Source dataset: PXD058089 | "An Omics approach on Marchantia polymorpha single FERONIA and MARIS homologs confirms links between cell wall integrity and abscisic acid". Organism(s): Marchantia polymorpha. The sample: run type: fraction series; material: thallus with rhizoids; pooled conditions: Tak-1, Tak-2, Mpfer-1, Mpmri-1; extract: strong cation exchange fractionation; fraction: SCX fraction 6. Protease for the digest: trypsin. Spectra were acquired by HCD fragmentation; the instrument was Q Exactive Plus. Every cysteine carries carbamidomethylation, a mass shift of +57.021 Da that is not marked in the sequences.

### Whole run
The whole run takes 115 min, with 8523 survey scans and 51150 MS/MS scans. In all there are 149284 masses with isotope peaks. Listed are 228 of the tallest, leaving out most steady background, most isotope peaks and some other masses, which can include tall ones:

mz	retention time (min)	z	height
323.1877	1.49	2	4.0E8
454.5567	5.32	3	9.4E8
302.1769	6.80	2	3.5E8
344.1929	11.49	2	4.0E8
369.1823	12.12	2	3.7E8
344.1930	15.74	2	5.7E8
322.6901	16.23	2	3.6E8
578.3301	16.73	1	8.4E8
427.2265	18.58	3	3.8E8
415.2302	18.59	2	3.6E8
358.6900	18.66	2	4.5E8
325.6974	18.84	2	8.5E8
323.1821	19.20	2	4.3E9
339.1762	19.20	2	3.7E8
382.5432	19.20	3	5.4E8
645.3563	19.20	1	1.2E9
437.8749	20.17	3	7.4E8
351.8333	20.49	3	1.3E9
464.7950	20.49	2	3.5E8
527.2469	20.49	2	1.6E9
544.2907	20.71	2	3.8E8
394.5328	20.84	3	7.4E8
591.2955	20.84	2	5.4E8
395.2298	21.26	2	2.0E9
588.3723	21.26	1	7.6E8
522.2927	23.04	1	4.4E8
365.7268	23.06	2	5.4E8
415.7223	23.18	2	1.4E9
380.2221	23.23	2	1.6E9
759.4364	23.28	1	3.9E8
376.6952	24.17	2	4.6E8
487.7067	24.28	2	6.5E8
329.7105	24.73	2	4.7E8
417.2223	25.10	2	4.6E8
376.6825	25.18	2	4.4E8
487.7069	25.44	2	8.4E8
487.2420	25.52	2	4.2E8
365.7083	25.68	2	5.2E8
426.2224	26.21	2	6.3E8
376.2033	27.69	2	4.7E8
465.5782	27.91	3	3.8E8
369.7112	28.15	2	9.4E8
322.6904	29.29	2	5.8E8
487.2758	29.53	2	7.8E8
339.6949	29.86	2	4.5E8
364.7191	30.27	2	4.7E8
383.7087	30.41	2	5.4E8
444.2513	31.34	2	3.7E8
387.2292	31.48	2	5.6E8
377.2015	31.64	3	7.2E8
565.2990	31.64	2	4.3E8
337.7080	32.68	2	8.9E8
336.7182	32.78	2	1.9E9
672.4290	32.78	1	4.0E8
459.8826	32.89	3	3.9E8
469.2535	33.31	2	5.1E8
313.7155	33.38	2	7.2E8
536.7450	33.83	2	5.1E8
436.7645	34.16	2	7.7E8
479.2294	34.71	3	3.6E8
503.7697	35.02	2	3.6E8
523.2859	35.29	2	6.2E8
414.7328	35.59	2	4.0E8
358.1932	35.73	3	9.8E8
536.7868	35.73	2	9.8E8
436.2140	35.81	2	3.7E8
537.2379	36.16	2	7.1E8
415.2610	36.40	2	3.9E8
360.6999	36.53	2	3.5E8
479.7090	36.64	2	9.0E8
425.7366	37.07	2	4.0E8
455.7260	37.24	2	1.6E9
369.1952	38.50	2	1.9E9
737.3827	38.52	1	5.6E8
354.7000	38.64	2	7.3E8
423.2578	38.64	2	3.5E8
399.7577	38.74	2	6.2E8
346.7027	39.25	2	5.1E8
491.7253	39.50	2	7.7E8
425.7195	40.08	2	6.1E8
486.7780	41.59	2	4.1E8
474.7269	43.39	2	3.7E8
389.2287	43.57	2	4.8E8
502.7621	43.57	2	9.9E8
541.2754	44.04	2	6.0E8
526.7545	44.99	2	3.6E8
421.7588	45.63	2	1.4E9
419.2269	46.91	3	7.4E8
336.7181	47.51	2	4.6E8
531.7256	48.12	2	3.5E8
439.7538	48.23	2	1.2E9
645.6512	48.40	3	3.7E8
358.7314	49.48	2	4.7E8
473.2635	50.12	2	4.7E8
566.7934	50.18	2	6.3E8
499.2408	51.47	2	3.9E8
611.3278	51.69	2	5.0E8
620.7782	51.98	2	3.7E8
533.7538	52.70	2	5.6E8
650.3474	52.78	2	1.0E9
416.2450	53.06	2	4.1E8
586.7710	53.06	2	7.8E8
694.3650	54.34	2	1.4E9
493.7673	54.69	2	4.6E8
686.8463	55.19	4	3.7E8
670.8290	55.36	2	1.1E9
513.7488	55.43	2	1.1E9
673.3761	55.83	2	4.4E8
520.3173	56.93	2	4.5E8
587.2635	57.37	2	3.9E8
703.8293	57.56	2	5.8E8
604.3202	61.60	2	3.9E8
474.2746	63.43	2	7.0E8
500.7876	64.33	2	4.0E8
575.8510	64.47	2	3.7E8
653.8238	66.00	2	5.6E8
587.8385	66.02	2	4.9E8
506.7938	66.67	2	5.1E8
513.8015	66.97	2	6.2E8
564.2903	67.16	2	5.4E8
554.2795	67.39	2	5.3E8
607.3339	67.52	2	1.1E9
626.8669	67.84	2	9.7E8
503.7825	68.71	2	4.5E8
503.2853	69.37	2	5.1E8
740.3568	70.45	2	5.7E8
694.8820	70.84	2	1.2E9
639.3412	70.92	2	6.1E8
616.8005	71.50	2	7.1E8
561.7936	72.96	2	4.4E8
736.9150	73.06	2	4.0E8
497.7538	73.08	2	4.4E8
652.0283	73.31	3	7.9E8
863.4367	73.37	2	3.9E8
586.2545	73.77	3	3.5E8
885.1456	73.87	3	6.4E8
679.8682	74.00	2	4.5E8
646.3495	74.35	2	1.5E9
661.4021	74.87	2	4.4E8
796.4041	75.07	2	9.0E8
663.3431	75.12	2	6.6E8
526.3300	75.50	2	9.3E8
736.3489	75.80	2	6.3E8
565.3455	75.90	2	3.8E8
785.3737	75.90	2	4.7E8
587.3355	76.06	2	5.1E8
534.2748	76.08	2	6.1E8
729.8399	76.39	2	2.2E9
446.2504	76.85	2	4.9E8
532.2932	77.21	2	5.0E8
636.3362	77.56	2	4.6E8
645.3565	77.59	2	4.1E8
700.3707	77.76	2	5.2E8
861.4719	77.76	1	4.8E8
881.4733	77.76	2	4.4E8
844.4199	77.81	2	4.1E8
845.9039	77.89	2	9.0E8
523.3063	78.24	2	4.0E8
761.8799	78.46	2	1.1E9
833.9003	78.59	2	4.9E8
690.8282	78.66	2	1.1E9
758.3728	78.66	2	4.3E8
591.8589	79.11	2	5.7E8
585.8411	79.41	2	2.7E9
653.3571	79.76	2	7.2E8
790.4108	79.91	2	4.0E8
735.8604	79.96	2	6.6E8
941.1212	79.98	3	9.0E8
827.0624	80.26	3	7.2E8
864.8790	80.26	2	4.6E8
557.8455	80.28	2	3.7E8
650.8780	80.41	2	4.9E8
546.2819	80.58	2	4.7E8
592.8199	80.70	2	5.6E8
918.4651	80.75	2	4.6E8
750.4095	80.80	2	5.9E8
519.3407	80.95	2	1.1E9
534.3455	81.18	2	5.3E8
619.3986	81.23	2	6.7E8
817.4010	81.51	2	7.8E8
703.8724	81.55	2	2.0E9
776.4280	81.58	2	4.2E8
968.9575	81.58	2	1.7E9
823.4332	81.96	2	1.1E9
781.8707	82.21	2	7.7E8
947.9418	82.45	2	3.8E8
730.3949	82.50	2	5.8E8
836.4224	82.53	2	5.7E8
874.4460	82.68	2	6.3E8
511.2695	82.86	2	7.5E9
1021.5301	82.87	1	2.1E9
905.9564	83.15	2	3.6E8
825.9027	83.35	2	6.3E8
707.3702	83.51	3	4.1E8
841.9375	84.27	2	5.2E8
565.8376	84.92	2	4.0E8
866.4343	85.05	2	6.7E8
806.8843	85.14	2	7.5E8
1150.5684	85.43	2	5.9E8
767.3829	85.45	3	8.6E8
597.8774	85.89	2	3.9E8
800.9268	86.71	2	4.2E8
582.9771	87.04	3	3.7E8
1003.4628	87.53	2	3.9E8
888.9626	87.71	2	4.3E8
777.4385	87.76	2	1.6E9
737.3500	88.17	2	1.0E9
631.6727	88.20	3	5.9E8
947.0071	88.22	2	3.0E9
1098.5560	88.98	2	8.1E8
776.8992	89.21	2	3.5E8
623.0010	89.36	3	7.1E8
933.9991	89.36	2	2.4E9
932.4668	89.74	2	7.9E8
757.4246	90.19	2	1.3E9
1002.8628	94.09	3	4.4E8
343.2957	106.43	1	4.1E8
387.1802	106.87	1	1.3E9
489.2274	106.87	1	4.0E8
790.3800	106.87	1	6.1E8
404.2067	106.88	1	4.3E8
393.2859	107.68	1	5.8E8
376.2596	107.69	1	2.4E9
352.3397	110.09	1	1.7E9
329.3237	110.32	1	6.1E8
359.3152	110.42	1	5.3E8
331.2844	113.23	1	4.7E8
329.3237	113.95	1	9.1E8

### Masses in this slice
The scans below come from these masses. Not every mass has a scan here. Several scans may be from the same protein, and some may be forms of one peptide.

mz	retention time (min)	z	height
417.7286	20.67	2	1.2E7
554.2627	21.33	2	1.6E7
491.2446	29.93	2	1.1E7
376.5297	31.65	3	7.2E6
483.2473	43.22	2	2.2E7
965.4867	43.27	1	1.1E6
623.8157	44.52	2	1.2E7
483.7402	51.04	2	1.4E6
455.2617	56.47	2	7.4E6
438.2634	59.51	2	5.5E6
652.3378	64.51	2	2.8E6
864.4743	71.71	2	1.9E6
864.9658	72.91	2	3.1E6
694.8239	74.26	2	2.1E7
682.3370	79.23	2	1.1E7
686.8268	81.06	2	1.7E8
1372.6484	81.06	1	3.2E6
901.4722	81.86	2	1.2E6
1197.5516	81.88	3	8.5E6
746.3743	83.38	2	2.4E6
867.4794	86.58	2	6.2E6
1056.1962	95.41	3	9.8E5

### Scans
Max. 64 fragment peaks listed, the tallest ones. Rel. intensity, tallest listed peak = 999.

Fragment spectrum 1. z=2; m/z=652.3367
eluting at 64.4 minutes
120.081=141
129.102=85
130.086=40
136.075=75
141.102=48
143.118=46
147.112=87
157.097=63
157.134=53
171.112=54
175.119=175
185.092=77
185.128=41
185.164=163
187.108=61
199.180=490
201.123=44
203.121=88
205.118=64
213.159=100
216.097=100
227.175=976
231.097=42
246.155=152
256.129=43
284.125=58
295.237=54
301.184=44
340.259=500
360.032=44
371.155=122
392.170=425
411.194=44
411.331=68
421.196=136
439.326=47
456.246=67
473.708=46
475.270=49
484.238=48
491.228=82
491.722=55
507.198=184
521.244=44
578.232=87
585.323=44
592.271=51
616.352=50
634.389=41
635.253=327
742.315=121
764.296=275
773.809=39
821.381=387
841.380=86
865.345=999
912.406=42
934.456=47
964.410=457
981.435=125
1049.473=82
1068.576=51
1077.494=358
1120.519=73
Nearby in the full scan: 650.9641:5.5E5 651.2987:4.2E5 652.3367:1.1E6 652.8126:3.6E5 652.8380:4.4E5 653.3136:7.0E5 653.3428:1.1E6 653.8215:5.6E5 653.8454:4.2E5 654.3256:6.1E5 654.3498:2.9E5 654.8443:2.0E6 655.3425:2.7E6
Candidates, best first: {"LLLVTEGAN[Deamidated]GCR": 0.99}
From: fructokinase (AXG93_285s1090, A0A176VSY5)
Fragment matches: 175.119 y1 | 392.170 y3 | 507.198 y4 | 578.232 y5 | 635.253 y6 | 764.296 y7 | 865.345 y8 | 964.410 y9 | 1077.494 y10 | 227.175 b2 | 340.259 b3 | 439.326 b4 | 473.708 y9-H2O++ | 199.180 a2 | 411.331 a4 | 185.164 internal-LV-CO | 201.123 internal-VT | 213.159 internal-LV | 231.097 internal-TE

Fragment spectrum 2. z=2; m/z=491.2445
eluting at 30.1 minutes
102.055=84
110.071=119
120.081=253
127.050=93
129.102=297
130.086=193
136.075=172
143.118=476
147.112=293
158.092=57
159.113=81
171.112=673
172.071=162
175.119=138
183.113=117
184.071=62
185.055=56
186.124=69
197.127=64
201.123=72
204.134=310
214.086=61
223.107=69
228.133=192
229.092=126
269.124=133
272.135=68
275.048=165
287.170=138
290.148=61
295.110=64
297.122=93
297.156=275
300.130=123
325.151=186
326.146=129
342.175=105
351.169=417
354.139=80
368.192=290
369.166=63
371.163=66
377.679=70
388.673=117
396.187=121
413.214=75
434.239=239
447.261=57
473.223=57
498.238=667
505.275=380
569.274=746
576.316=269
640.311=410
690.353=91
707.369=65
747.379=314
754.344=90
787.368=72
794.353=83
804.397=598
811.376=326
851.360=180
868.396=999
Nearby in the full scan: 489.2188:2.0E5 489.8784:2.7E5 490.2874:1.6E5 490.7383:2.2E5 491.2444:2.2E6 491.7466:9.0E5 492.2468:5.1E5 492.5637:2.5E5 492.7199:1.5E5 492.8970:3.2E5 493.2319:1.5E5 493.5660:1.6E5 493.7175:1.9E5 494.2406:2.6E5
Candidates, best first: {"LGGNAAFM[Oxidation]GK": 0.99}
From: fructokinase (AXG93_285s1090, A0A176VSY5)
Fragment matches: 147.112 y1 | 204.134 y2 | 351.169 y3 | 498.238 y4 | 569.274 y5 | 640.311 y6 | 377.679 y7++ | 811.376 y8 | 868.396 y9 | 171.112 b2 | 228.133 b3 | 342.175 b4 | 413.214 b5 | 129.102 y1-H2O | 130.086 y1-NH3 | 186.124 y2-H2O | 287.170 y3-CH4SO | 434.239 y4-CH4SO | 505.275 y5-CH4SO | 576.316 y6-CH4SO | 690.353 y7-CH4SO | 369.166 y7-NH3++ | 747.379 y8-CH4SO | 794.353 y8-NH3 | 804.397 y9-CH4SO | 325.151 b4-NH3 | 396.187 b5-NH3 | 143.118 a2 | 172.071 internal-GN | 229.092 internal-GGN | 290.148 internal-AAF | 295.110 internal-FM[Oxidation] | 300.130 internal-GGNA | 120.081 imm F

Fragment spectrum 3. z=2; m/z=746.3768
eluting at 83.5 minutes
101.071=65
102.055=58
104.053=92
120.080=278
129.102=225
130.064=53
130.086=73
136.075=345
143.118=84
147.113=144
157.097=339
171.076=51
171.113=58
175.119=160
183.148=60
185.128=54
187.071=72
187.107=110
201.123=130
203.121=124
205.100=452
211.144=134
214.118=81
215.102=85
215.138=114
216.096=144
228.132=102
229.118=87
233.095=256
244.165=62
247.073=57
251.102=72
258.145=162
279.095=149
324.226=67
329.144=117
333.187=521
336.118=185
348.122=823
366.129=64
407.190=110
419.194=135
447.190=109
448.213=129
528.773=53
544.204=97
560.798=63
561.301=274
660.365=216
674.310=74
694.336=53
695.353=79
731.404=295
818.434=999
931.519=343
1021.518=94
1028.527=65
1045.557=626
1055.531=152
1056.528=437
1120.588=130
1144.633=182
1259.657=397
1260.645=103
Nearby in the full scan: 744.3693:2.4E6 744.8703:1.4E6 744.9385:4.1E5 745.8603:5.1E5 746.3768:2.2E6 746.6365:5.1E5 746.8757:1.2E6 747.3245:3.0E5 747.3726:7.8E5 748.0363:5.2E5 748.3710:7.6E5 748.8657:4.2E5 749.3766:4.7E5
Candidates, best first: {"TMDVNLSAVIDGTR": 0.99}
From: Enoyl reductase (ER) domain-containing protein (Mp_7g12910, A0AAF6BYZ1)
Fragment matches: 175.119 y1 | 333.187 y3 | 448.213 y4 | 561.301 y5 | 660.365 y6 | 731.404 y7 | 818.434 y8 | 931.519 y9 | 1045.557 y10 | 1144.633 y11 | 1259.657 y12 | 233.095 b2 | 348.122 b3 | 447.190 b4 | 674.310 b6 | 1028.527 y10-NH3 | 544.204 b5-NH3 | 205.100 a2 | 419.194 a4 | 143.118 internal-AV-CO | 171.113 internal-AV | 187.107 internal-DV-CO | 201.123 internal-LS | 214.118 internal-VN | 215.102 internal-DV | 228.132 internal-NL | 229.118 internal-ID | 247.073 internal-MD | 258.145 internal-SAV | 329.144 internal-DVN | 104.053 imm M

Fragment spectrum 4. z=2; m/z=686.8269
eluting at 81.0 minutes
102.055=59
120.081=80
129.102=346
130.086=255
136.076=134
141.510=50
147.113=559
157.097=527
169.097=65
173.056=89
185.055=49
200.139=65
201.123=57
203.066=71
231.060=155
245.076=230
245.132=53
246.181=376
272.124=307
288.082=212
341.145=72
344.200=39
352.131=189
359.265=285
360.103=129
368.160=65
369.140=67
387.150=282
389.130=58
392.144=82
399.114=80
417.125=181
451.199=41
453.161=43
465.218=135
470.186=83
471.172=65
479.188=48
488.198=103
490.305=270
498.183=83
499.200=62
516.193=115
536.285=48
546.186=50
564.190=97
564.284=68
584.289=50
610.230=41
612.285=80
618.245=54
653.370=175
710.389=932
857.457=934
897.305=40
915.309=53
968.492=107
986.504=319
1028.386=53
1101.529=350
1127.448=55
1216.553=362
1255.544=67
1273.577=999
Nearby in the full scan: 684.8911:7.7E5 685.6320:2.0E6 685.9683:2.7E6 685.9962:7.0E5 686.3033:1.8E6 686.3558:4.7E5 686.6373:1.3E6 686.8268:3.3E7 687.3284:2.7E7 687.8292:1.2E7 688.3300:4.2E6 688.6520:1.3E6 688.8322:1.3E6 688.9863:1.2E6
Candidates, best first: {"VGDDEFGYMLVK": 0.99}
From: fructokinase (AXG93_285s1090, A0A176VSY5)
Fragment matches: 147.113 y1 | 246.181 y2 | 359.265 y3 | 490.305 y4 | 653.370 y5 | 710.389 y6 | 857.457 y7 | 986.504 y8 | 1101.529 y9 | 1216.553 y10 | 1273.577 y11 | 157.097 b2 | 272.124 b3 | 387.150 b4 | 516.193 b5 | 130.086 y1-NH3 | 968.492 y8-H2O | 369.140 b4-H2O | 498.183 b5-H2O | 129.102 a2 | 488.198 a5 | 173.056 internal-GD | 203.066 internal-DD-CO | 231.060 internal-DD | 245.076 internal-DE | 245.132 internal-ML | 288.082 internal-GDD | 344.200 internal-MLV | 352.131 internal-GYM | 360.103 internal-DDE | 368.160 internal-FGY | 392.144 internal-DEF | 417.125 internal-GDDE | 465.218 internal-GYML | 499.200 internal-FGYM | 102.055 imm E | 120.081 imm F | 136.076 imm Y

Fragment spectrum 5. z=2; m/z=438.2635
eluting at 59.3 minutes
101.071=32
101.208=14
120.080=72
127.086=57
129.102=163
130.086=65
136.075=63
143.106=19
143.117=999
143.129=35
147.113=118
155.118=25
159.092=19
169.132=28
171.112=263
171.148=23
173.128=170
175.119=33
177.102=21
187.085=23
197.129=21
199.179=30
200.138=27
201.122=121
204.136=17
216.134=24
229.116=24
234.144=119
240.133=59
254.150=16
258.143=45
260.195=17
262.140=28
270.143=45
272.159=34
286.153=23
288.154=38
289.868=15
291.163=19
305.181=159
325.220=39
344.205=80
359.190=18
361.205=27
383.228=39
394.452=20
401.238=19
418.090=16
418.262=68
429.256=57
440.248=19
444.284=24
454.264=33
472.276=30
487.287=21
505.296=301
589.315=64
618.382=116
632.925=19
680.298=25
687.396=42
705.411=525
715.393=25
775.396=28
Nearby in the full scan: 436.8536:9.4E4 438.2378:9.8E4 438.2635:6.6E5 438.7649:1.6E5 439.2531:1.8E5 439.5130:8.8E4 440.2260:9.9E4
Candidates, best first: {"GLSLSLASK": 0.99}
From: Enoyl reductase (ER) domain-containing protein (Mp_7g12910, A0AAF6BYZ1)
Fragment matches: 147.113 y1 | 234.144 y2 | 305.181 y3 | 418.262 y4 | 505.296 y5 | 618.382 y6 | 705.411 y7 | 171.112 b2 | 258.143 b3 | 129.102 y1-H2O | 130.086 y1-NH3 | 216.134 y2-H2O | 288.154 y3-NH3 | 401.238 y4-NH3 | 201.122 y4-NH3++ | 487.287 y5-H2O | 687.396 y7-H2O | 344.205 y7-H2O++ | 240.133 b3-H2O | 440.248 b5-H2O | 143.117 a2 | 429.256 parent-H2O++ | 254.150 internal-SLA-H2O | 272.159 internal-SLA | 359.190 internal-SLAS

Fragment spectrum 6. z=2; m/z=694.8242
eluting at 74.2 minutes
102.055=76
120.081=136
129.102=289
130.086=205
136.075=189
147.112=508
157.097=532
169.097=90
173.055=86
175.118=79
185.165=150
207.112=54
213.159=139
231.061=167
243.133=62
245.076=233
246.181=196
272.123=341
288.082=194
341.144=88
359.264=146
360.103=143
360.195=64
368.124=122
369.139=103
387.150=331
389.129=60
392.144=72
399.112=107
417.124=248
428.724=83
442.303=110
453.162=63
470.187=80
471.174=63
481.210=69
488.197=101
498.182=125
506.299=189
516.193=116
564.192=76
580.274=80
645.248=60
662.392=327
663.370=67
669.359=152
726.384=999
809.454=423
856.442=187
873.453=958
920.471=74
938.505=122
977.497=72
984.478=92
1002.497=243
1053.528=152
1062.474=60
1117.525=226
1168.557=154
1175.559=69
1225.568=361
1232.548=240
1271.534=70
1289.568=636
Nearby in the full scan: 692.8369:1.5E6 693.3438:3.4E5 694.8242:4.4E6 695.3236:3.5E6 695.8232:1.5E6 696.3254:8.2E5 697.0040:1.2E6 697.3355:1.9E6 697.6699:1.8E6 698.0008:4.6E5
Compared with scan 4, the neutral mass is about 15.99 Da heavier. Recurring here: that scan's b2, b3, b4, b5, y1, y2 and y3. Moved by the same mass: scan 4's y4 to 506.299, y5 to 669.359, y6 to 726.384, y7 to 873.453, y8 to 1002.497.
Candidates, best first: {"VGDDEFGYM[Oxidation]LVK": 0.99}
From: fructokinase (AXG93_285s1090, A0A176VSY5)
Fragment matches: 147.112 y1 | 246.181 y2 | 359.264 y3 | 506.299 y4 | 669.359 y5 | 726.384 y6 | 873.453 y7 | 1002.497 y8 | 1117.525 y9 | 1232.548 y10 | 1289.568 y11 | 157.097 b2 | 272.123 b3 | 387.150 b4 | 516.193 b5 | 130.086 y1-NH3 | 442.303 y4-CH4SO | 809.454 y7-CH4SO | 984.478 y8-H2O | 1053.528 y9-CH4SO | 1168.557 y10-CH4SO | 1225.568 y11-CH4SO | 369.139 b4-H2O | 498.182 b5-H2O | 645.248 b6-H2O | 129.102 a2 | 488.197 a5 | 173.055 internal-GD | 185.165 internal-LV-CO | 213.159 internal-LV | 231.061 internal-DD | 245.076 internal-DE | 288.082 internal-GDD | 360.103 internal-DDE | 360.195 internal-M[Oxidation]LV | 368.124 internal-GYM[Oxidation] | 392.144 internal-DEF | 417.124 internal-GDDE | 481.210 internal-GYM[Oxidation]L | 102.055 imm E | 120.081 imm F | 136.075 imm Y

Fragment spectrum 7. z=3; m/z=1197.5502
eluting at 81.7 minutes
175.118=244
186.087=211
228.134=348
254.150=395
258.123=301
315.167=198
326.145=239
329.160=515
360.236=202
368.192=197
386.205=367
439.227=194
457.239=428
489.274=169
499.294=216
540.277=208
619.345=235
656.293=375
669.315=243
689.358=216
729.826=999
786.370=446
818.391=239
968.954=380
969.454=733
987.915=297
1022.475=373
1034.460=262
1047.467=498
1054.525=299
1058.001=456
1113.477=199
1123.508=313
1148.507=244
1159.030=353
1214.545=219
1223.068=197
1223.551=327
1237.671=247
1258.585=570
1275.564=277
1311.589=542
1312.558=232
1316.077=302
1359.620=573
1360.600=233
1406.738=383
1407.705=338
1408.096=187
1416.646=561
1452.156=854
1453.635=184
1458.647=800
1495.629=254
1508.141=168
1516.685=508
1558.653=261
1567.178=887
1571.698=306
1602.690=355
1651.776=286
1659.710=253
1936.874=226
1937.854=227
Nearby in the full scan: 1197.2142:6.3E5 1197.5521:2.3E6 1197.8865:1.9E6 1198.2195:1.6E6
Candidates, best first: {"ASINATEANSDAQAMAGNSTLIFYNSEEAEEGRK isolated at M+1": 0.99}
From: 1,4-dihydroxy-2-naphthoyl-CoA synthase (AXG93_4877s1190, A0A176WE74)
Fragment matches: 360.236 y3 | 489.274 y4 | 689.358 y6 | 818.391 y7 | 1034.460 y9 | 1148.507 y10 | 1311.589 y11 | 656.293 y11++ | 1458.647 y12 | 729.826 y12++ | 786.370 y13++ | 1022.475 y18++ | 1058.001 y19++ | 1123.508 y20++ | 1159.030 y21++ | 1223.068 y22++ | 1258.585 y23++ | 1359.620 y25++ | 1416.646 y26++ | 1452.156 y27++ | 1516.685 y28++ | 1567.178 y29++ | 386.205 b4 | 457.239 b5 | 1214.545 y22-NH3++ | 1508.141 y28-NH3++ | 254.150 b3-H2O | 368.192 b4-H2O | 439.227 b5-H2O | 540.277 b6-H2O | 669.315 b7-H2O | 186.087 internal-NA | 228.134 internal-IN | 315.167 internal-SIN

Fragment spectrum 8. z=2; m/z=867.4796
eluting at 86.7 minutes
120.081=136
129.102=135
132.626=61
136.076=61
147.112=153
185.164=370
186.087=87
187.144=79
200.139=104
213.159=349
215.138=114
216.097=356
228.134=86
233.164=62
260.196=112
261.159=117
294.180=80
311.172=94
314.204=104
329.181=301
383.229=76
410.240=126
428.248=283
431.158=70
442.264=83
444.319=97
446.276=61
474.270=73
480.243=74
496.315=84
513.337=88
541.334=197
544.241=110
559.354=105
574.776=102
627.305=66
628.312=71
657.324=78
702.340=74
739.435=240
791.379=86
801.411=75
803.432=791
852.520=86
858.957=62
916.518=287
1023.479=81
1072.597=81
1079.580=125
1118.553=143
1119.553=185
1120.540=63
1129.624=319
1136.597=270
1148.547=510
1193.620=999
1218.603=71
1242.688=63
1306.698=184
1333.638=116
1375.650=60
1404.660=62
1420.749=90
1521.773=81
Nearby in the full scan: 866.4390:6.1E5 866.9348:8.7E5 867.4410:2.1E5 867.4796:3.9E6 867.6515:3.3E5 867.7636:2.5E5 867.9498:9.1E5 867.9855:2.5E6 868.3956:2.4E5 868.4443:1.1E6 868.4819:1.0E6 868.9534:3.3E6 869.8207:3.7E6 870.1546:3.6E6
Candidates, best first: {"VITNLGGYLPM[Oxidation]DAILK": 0.99}
From: Enoyl reductase (ER) domain-containing protein (Mp_7g12910, A0AAF6BYZ1)
Fragment matches: 147.112 y1 | 260.196 y2 | 444.319 y4 | 803.432 y7 | 916.518 y8 | 1079.580 y9 | 1136.597 y10 | 1193.620 y11 | 1306.698 y12 | 1420.749 y13 | 1521.773 y14 | 213.159 b2 | 314.204 b3 | 428.248 b4 | 541.334 b5 | 129.102 y1-H2O | 739.435 y7-CH4SO | 852.520 y8-CH4SO | 1072.597 y10-CH4SO | 1129.624 y11-CH4SO | 410.240 b4-H2O | 801.411 b8-NH3 | 185.164 a2 | 513.337 a5 | 858.957 parent-NH3++ | 187.144 internal-IT-CO | 200.139 internal-NL-CO | 215.138 internal-IT | 216.097 internal-TN | 228.134 internal-NL | 311.172 internal-ITN-H2O | 329.181 internal-ITN | 431.158 internal-PM[Oxidation]DA | 442.264 internal-ITNL | 544.241 internal-PM[Oxidation]DAI | 657.324 internal-PM[Oxidation]DAIL | 136.076 imm Y

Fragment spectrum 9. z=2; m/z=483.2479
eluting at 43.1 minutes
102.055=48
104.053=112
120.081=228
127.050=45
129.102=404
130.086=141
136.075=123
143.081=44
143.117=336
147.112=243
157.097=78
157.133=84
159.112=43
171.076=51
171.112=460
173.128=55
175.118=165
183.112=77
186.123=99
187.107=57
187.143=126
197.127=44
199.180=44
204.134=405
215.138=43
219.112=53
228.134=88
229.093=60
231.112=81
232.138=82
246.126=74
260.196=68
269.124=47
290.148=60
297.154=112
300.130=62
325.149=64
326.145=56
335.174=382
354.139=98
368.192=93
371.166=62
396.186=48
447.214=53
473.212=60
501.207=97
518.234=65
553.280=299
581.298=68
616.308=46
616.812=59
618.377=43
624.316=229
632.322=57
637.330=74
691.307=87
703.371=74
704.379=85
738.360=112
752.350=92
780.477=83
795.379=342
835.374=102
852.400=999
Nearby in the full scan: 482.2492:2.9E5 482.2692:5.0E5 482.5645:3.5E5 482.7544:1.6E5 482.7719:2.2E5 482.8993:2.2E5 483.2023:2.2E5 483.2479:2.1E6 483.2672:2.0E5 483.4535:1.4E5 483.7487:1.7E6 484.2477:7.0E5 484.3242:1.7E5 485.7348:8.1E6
Against scan 2, the neutral mass is about 15.99 Da lighter. The peaks in common include scan 2's b2, b3, y1 and y2. Shifted by that mass: scan 2's y3 to 335.174, y5 to 553.280, y6 to 624.316, y8 to 795.379, y9 to 852.400.
Candidates, best first: {"LGGNAAFMGK": 0.99}
From: fructokinase (AXG93_285s1090, A0A176VSY5)
Fragment matches: 147.112 y1 | 204.134 y2 | 335.174 y3 | 553.280 y5 | 624.316 y6 | 738.360 y7 | 795.379 y8 | 852.400 y9 | 171.112 b2 | 228.134 b3 | 129.102 y1-H2O | 130.086 y1-NH3 | 186.123 y2-H2O | 187.107 y2-NH3 | 835.374 y9-NH3 | 325.149 b4-NH3 | 396.186 b5-NH3 | 143.117 a2 | 143.081 internal-AA | 219.112 internal-AF | 229.093 internal-GGN | 290.148 internal-AAF | 300.130 internal-GGNA | 104.053 imm M | 120.081 imm F

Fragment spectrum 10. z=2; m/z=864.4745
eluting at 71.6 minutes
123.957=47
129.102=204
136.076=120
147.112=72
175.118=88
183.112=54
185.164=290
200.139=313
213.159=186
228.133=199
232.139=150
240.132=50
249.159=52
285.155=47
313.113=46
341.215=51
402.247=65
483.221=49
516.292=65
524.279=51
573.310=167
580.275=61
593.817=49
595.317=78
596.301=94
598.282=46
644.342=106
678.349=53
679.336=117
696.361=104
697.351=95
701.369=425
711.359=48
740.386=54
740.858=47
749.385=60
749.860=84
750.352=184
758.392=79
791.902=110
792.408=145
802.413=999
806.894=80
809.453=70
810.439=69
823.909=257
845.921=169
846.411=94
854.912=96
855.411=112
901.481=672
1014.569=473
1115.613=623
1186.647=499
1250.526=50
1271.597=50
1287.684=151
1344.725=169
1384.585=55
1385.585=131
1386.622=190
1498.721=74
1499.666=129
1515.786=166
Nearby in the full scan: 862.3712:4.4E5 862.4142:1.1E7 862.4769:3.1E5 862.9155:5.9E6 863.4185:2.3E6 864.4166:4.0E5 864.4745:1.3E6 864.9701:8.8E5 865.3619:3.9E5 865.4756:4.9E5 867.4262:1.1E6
Candidates, best first: {"VLGNGTATLVTGAGNGIGR": 0.99}
From: Enoyl reductase (ER) domain-containing protein (Mp_7g12910, A0AAF6BYZ1)
Fragment matches: 175.118 y1 | 232.139 y2 | 402.247 y4 | 516.292 y5 | 573.310 y6 | 644.342 y7 | 701.369 y8 | 802.413 y9 | 901.481 y10 | 1014.569 y11 | 1115.613 y12 | 1186.647 y13 | 1287.684 y14 | 1344.725 y15 | 1515.786 y17 | 758.392 y17++ | 213.159 b2 | 749.385 y17-H2O++ | 524.279 b6-H2O | 595.317 b7-H2O | 596.301 b7-NH3 | 696.361 b8-H2O | 697.351 b8-NH3 | 809.453 b9-H2O | 810.439 b9-NH3 | 185.164 a2 | 228.133 internal-GIG | 285.155 internal-LGN

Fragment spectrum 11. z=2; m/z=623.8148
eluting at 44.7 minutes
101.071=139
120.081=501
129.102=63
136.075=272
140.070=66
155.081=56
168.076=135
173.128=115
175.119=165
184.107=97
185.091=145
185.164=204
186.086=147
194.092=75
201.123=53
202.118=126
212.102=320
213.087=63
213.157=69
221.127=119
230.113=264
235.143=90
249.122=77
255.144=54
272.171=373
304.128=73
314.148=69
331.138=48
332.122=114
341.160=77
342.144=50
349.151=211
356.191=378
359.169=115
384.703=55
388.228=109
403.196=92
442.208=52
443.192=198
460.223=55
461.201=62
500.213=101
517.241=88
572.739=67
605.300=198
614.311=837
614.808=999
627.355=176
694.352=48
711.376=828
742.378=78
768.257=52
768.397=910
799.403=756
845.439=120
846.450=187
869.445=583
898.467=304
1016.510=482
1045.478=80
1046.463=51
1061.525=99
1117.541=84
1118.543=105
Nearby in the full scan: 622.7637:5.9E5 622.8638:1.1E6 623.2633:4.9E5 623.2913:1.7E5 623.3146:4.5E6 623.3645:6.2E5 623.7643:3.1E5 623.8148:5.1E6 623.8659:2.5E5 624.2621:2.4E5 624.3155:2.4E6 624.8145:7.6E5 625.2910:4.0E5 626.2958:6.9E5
Candidates, best first: {"QGYVGDNQIPR": 0.99}
From: 1,4-dihydroxy-2-naphthoyl-CoA synthase (AXG93_4877s1190, A0A176WE74)
Fragment matches: 175.119 y1 | 272.171 y2 | 627.355 y5 | 742.378 y6 | 799.403 y7 | 898.467 y8 | 1061.525 y9 | 1118.543 y10 | 186.086 b2 | 349.151 b3 | 255.144 y2-NH3 | 168.076 b2-H2O | 331.138 b3-H2O | 332.122 b3-NH3 | 101.071 a1 | 614.808 parent-H2O++ | 356.191 internal-NQI | 136.075 imm Y
Likely interfering peptide: QTFTGPPENVR, charge 2, m/z 623.32; its peaks: 230.113 b2 | 388.228 y3 | 711.376 y6 | 768.397 y7 | 869.445 y8 | 1016.510 y9

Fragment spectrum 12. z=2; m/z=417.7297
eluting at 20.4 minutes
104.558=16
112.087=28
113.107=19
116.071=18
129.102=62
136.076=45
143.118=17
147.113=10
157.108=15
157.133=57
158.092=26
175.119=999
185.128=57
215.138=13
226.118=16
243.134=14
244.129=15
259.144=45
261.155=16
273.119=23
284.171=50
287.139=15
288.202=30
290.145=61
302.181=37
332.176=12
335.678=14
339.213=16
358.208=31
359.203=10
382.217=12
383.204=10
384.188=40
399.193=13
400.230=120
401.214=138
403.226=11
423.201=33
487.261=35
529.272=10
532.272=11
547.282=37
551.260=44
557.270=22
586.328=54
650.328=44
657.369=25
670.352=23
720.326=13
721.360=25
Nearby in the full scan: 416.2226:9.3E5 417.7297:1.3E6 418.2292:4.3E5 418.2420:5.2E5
Candidates, best first: {"LAVQTM[Oxidation]R": 0.99}
From: Enoyl reductase (ER) domain-containing protein (Mp_7g12910, A0AAF6BYZ1)
Fragment matches: 175.119 y1 | 423.201 y3 | 551.260 y4 | 650.328 y5 | 721.360 y6 | 185.128 b2 | 157.108 y1-H2O | 158.092 y1-NH3 | 359.203 y3-CH4SO | 487.261 y4-CH4SO | 586.328 y5-CH4SO | 657.369 y6-CH4SO | 157.133 a2 | 112.087 imm R-NH3

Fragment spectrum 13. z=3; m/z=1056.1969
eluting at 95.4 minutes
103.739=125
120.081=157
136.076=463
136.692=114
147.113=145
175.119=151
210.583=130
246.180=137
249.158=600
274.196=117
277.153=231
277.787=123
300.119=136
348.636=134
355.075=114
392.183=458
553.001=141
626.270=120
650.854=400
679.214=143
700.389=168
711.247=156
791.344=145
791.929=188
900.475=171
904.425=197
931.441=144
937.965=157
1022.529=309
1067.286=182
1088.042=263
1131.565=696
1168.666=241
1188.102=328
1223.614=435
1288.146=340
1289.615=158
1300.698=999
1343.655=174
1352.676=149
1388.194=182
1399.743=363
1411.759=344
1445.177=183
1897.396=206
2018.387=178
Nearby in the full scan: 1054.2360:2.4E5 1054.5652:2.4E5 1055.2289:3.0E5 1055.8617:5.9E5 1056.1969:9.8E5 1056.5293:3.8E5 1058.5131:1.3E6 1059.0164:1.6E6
Candidates, best first: {"LYDAQEALSMGLCNTVVPLDKLEEETVK isolated at M+1": 0.90}
From: 1,4-dihydroxy-2-naphthoyl-CoA synthase (AXG93_4877s1190, A0A176WE74)
Fragment matches: 147.113 y1 | 246.180 y2 | 1300.698 y11 | 650.854 y11++ | 1399.743 y12 | 700.389 y12++ | 1022.529 y18++ | 1088.042 y19++ | 1131.565 y20++ | 1188.102 y21++ | 1223.614 y22++ | 1288.146 y23++ | 277.153 b2 | 392.183 b3 | 791.344 b7 | 904.425 b8 | 791.929 y14-NH3++ | 1343.655 y24-NH3++ | 249.158 a2 | 136.076 imm Y

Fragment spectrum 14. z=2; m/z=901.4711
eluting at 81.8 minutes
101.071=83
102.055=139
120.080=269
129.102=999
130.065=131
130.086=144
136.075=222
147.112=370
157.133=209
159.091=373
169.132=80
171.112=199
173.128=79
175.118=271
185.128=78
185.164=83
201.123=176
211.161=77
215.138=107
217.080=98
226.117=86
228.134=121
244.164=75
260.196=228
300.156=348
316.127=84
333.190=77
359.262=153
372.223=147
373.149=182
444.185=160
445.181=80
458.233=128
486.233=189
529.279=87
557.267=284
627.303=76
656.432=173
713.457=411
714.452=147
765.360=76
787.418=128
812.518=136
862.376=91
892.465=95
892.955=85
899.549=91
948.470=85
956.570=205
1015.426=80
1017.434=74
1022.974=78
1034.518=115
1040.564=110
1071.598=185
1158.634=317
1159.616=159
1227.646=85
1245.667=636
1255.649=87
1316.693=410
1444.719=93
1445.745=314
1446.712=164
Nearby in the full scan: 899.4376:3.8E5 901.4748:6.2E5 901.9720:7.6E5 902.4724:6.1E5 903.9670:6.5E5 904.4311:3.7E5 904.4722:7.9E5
Candidates, best first: {"LGEWASSDGSVGPSIVIK": 0.99}
From: Nucleotide-binding protein-like (AXG93_789s1020, A0A176VGN4)
Fragment matches: 147.112 y1 | 260.196 y2 | 359.262 y3 | 656.432 y6 | 713.457 y7 | 812.518 y8 | 899.549 y9 | 956.570 y10 | 1071.598 y11 | 1158.634 y12 | 1245.667 y13 | 1316.693 y14 | 171.112 b2 | 300.156 b3 | 486.233 b4 | 557.267 b5 | 129.102 y1-H2O | 130.086 y1-NH3 | 1227.646 y13-H2O | 529.279 a5 | 892.465 parent-H2O++ | 892.955 parent-NH3++ | 173.128 internal-SI-CO | 201.123 internal-SI | 316.127 internal-EW | 373.149 internal-GEW | 444.185 internal-GEWA | 102.055 imm E | 159.091 imm W

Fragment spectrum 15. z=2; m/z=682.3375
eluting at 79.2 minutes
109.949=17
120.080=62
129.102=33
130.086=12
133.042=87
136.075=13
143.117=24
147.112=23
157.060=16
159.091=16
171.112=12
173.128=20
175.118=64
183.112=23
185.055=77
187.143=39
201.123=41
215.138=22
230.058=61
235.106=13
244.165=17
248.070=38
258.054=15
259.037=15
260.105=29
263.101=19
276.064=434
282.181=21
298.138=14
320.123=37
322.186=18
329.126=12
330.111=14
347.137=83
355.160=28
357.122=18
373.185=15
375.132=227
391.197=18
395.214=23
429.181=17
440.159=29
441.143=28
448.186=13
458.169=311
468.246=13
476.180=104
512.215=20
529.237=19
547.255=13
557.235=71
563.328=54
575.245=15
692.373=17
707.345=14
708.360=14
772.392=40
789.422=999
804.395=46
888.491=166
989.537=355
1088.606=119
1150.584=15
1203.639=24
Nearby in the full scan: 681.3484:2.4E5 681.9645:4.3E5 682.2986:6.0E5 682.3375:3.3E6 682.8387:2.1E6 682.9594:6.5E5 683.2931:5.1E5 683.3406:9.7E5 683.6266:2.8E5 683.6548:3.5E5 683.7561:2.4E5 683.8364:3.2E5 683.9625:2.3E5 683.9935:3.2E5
Candidates, best first: {"CDVTVPEQLFR": 0.99}
From: Enoyl reductase (ER) domain-containing protein (Mp_7g12910, A0AAF6BYZ1)
Fragment matches: 175.118 y1 | 322.186 y2 | 563.328 y4 | 692.373 y5 | 789.422 y6 | 395.214 y6++ | 888.491 y7 | 989.537 y8 | 1088.606 y9 | 1203.639 y10 | 276.064 b2 | 375.132 b3 | 476.180 b4 | 575.245 b5 | 772.392 y6-NH3 | 258.054 b2-H2O | 357.122 b3-H2O | 458.169 b4-H2O | 557.235 b5-H2O | 133.042 a1 | 248.070 a2 | 347.137 a3 | 448.186 a4 | 547.255 a5 | 173.128 internal-VT-CO | 183.112 internal-VT-H2O | 201.123 internal-VT | 355.160 internal-PEQ | 468.246 internal-PEQL | 120.080 imm F

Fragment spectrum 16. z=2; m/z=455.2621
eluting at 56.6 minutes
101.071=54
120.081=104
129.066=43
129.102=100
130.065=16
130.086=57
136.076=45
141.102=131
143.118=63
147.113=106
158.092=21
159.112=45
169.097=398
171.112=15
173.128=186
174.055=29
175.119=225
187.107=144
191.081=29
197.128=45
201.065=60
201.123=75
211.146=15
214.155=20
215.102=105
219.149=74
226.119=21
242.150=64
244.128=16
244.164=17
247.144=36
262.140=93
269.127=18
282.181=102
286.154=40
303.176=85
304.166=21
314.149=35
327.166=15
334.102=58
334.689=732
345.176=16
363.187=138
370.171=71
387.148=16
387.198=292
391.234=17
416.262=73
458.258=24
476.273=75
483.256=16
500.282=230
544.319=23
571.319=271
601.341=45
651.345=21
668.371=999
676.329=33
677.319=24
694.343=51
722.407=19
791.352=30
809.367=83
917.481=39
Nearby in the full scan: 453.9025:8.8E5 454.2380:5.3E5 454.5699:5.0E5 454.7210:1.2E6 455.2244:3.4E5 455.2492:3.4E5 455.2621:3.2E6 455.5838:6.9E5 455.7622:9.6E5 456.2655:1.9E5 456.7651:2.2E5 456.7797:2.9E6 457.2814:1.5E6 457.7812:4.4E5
Candidates, best first: {"GAIPALPDR": 0.99}
From: fructokinase (AXG93_285s1090, A0A176VSY5)
Fragment matches: 175.119 y1 | 387.198 y3 | 500.282 y4 | 571.319 y5 | 668.371 y6 | 334.689 y6++ | 391.234 y7++ | 129.066 b2 | 242.150 b3 | 158.092 y1-NH3 | 370.171 y3-NH3 | 483.256 y4-NH3 | 651.345 y6-NH3 | 101.071 a2 | 214.155 a3 | 141.102 internal-PA-CO | 169.097 internal-PA | 211.146 internal-IP | 282.181 internal-AIP

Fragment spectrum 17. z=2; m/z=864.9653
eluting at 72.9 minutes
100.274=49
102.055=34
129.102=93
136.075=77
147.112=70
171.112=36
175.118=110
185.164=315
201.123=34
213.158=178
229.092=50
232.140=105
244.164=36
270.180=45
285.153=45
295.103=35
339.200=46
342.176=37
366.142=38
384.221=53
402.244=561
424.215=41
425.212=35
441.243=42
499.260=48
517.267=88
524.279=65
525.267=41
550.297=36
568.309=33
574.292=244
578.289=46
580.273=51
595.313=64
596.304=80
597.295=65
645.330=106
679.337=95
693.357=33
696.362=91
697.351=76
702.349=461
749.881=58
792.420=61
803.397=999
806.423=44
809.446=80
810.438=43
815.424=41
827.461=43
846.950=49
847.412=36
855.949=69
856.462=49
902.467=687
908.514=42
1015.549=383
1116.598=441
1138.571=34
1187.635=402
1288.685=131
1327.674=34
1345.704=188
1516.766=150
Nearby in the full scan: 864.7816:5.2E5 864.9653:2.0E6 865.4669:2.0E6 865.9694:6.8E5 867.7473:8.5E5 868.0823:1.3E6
Against scan 10, the neutral mass is about 0.98 Da heavier. The peaks in common include that scan's b2, y1, y2 and y4. Moved by the same mass: that scan's y5 to 517.267, y6 to 574.292, y7 to 645.330, y8 to 702.349, y9 to 803.397.
Candidates, best first: {"VLGNGTATLVTGAGN[Deamidated]GIGR": 0.99}
From: Enoyl reductase (ER) domain-containing protein (Mp_7g12910, A0AAF6BYZ1)
Fragment matches: 175.118 y1 | 232.140 y2 | 402.244 y4 | 517.267 y5 | 574.292 y6 | 645.330 y7 | 702.349 y8 | 803.397 y9 | 902.467 y10 | 1015.549 y11 | 1116.598 y12 | 1187.635 y13 | 1288.685 y14 | 1345.704 y15 | 1516.766 y17 | 815.424 y18++ | 213.158 b2 | 270.180 b3 | 384.221 b4 | 441.243 b5 | 827.461 b9 | 1327.674 b15 | 749.881 y17-H2O++ | 806.423 y18-H2O++ | 424.215 b5-NH3 | 524.279 b6-H2O | 525.267 b6-NH3 | 595.313 b7-H2O | 596.304 b7-NH3 | 696.362 b8-H2O | 697.351 b8-NH3 | 809.446 b9-H2O | 810.438 b9-NH3 | 908.514 b10-H2O | 185.164 a2 | 855.949 parent-H2O++ | 171.112 internal-LG | 201.123 internal-VT | 229.092 internal-GNG | 285.153 internal-LGN | 342.176 internal-LGNG

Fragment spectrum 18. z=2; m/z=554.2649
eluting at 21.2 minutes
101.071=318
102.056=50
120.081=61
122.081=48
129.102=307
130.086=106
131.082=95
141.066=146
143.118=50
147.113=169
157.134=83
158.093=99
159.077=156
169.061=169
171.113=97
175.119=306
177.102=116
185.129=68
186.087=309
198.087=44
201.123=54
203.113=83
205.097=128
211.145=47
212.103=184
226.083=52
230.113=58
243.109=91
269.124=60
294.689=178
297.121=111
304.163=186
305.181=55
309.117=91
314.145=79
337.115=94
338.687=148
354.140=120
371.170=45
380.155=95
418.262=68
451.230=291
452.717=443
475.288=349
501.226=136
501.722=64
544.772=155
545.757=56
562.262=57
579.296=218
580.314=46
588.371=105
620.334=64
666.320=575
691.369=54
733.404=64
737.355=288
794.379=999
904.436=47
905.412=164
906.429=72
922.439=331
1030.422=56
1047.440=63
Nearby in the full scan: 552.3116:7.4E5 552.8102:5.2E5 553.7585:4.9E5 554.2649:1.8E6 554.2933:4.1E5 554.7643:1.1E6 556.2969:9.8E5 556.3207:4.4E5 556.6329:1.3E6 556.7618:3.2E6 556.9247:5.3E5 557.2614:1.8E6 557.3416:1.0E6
Candidates, best first: {"ANQGASQFER": 0.99}
From: 1,4-dihydroxy-2-naphthoyl-CoA synthase (AXG93_4877s1190, A0A176WE74)
Fragment matches: 175.119 y1 | 304.163 y2 | 451.230 y3 | 666.320 y5 | 737.355 y6 | 794.379 y7 | 922.439 y8 | 186.087 b2 | 314.145 b3 | 371.170 b4 | 562.262 y4-NH3 | 904.436 y8-H2O | 905.412 y8-NH3 | 452.717 y8-H2O++ | 169.061 b2-NH3 | 297.121 b3-NH3 | 354.140 b4-NH3 | 158.093 a2 | 131.082 internal-AS-CO | 141.066 internal-AS-H2O | 159.077 internal-AS | 243.109 internal-NQ | 101.071 imm Q | 102.056 imm E | 120.081 imm F

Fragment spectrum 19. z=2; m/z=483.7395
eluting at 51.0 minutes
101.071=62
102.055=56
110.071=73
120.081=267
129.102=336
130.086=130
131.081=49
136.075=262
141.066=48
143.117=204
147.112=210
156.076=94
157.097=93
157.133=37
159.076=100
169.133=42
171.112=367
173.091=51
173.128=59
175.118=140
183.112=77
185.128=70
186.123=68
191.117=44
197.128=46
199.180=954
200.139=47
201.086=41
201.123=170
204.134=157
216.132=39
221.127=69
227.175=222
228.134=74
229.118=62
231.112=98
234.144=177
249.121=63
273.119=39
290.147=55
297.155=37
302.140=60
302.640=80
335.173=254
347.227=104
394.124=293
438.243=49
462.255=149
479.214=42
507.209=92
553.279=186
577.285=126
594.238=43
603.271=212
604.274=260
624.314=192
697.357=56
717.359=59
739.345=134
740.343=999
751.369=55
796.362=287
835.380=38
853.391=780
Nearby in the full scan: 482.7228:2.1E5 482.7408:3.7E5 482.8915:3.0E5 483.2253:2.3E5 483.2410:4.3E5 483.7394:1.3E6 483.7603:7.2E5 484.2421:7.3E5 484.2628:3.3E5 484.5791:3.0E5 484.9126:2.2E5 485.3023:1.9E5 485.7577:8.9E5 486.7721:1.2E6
Compared with scan 9, the neutral mass is about 0.98 Da heavier. The peaks in common include scan 9's b2, b3, y1, y2, y3, y5 and y6. Shifted by that mass: scan 9's y7 to 739.345, y8 to 796.362, y9 to 853.391.
Candidates, best first: {"LGGN[Deamidated]AAFMGK": 0.99}
From: fructokinase (AXG93_285s1090, A0A176VSY5)
Fragment matches: 147.112 y1 | 204.134 y2 | 335.173 y3 | 553.279 y5 | 624.314 y6 | 739.345 y7 | 796.362 y8 | 853.391 y9 | 171.112 b2 | 228.134 b3 | 129.102 y1-H2O | 130.086 y1-NH3 | 186.123 y2-H2O | 143.117 a2 | 200.139 a3 | 290.147 internal-AAF | 120.081 imm F

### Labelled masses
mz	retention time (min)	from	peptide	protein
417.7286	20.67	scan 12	LAVQTM[Oxidation]R	Enoyl reductase (ER) domain-containing protein (A0AAF6BYZ1)
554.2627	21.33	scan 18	ANQGASQFER	1,4-dihydroxy-2-naphthoyl-CoA synthase (A0A176WE74)
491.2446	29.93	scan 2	LGGNAAFM[Oxidation]GK	fructokinase (A0A176VSY5)
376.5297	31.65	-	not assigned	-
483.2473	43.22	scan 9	LGGNAAFMGK	fructokinase (A0A176VSY5)
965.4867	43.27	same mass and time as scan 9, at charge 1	LGGNAAFMGK	fructokinase (A0A176VSY5)
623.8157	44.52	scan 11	QGYVGDNQIPR	1,4-dihydroxy-2-naphthoyl-CoA synthase (A0A176WE74)
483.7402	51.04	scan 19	LGGN[Deamidated]AAFMGK	fructokinase (A0A176VSY5)
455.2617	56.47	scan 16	GAIPALPDR	fructokinase (A0A176VSY5)
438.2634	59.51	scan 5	GLSLSLASK	Enoyl reductase (ER) domain-containing protein (A0AAF6BYZ1)
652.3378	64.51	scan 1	LLLVTEGAN[Deamidated]GCR	fructokinase (A0A176VSY5)
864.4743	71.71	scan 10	VLGNGTATLVTGAGNGIGR	Enoyl reductase (ER) domain-containing protein (A0AAF6BYZ1)
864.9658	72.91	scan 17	VLGNGTATLVTGAGN[Deamidated]GIGR	Enoyl reductase (ER) domain-containing protein (A0AAF6BYZ1)
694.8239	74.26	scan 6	VGDDEFGYM[Oxidation]LVK	fructokinase (A0A176VSY5)
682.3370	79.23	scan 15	CDVTVPEQLFR	Enoyl reductase (ER) domain-containing protein (A0AAF6BYZ1)
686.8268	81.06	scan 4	VGDDEFGYMLVK	fructokinase (A0A176VSY5)
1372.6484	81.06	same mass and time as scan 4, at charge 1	VGDDEFGYMLVK	fructokinase (A0A176VSY5)
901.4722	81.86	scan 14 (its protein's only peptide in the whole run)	LGEWASSDGSVGPSIVIK	Nucleotide-binding protein-like (A0A176VGN4) (rests on one peptide)
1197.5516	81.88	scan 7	ASINATEANSDAQAMAGNSTLIFYNSEEAEEGRK isolated at M+1	1,4-dihydroxy-2-naphthoyl-CoA synthase (A0A176WE74)
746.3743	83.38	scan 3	TMDVNLSAVIDGTR	Enoyl reductase (ER) domain-containing protein (A0AAF6BYZ1)
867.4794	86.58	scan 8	VITNLGGYLPM[Oxidation]DAILK	Enoyl reductase (ER) domain-containing protein (A0AAF6BYZ1)
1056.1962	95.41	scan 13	LYDAQEALSMGLCNTVVPLDKLEEETVK isolated at M+1	1,4-dihydroxy-2-naphthoyl-CoA synthase (A0A176WE74)

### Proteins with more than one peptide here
- Scans 1, 2, 4, 6, 9, 16 and 19: 4 peptides of fructokinase (AXG93_285s1090, A0A176VSY5). These scans cover residues 253-274, 429-440 and 507-515 of its 527 residues.
- Scans 3, 5, 8, 10, 12, 15 and 17: 6 peptides of Enoyl reductase (ER) domain-containing protein (Mp_7g12910, A0AAF6BYZ1). These scans cover residues 2-29, 71-81, 123-143 and 213-228 of its 632 residues.
- Scans 7, 11, 13 and 18: 4 peptides of 1,4-dihydroxy-2-naphthoyl-CoA synthase (AXG93_4877s1190, A0A176WE74). These scans cover residues 18-27, 123-133, 217-244 and 262-295 of its 312 residues.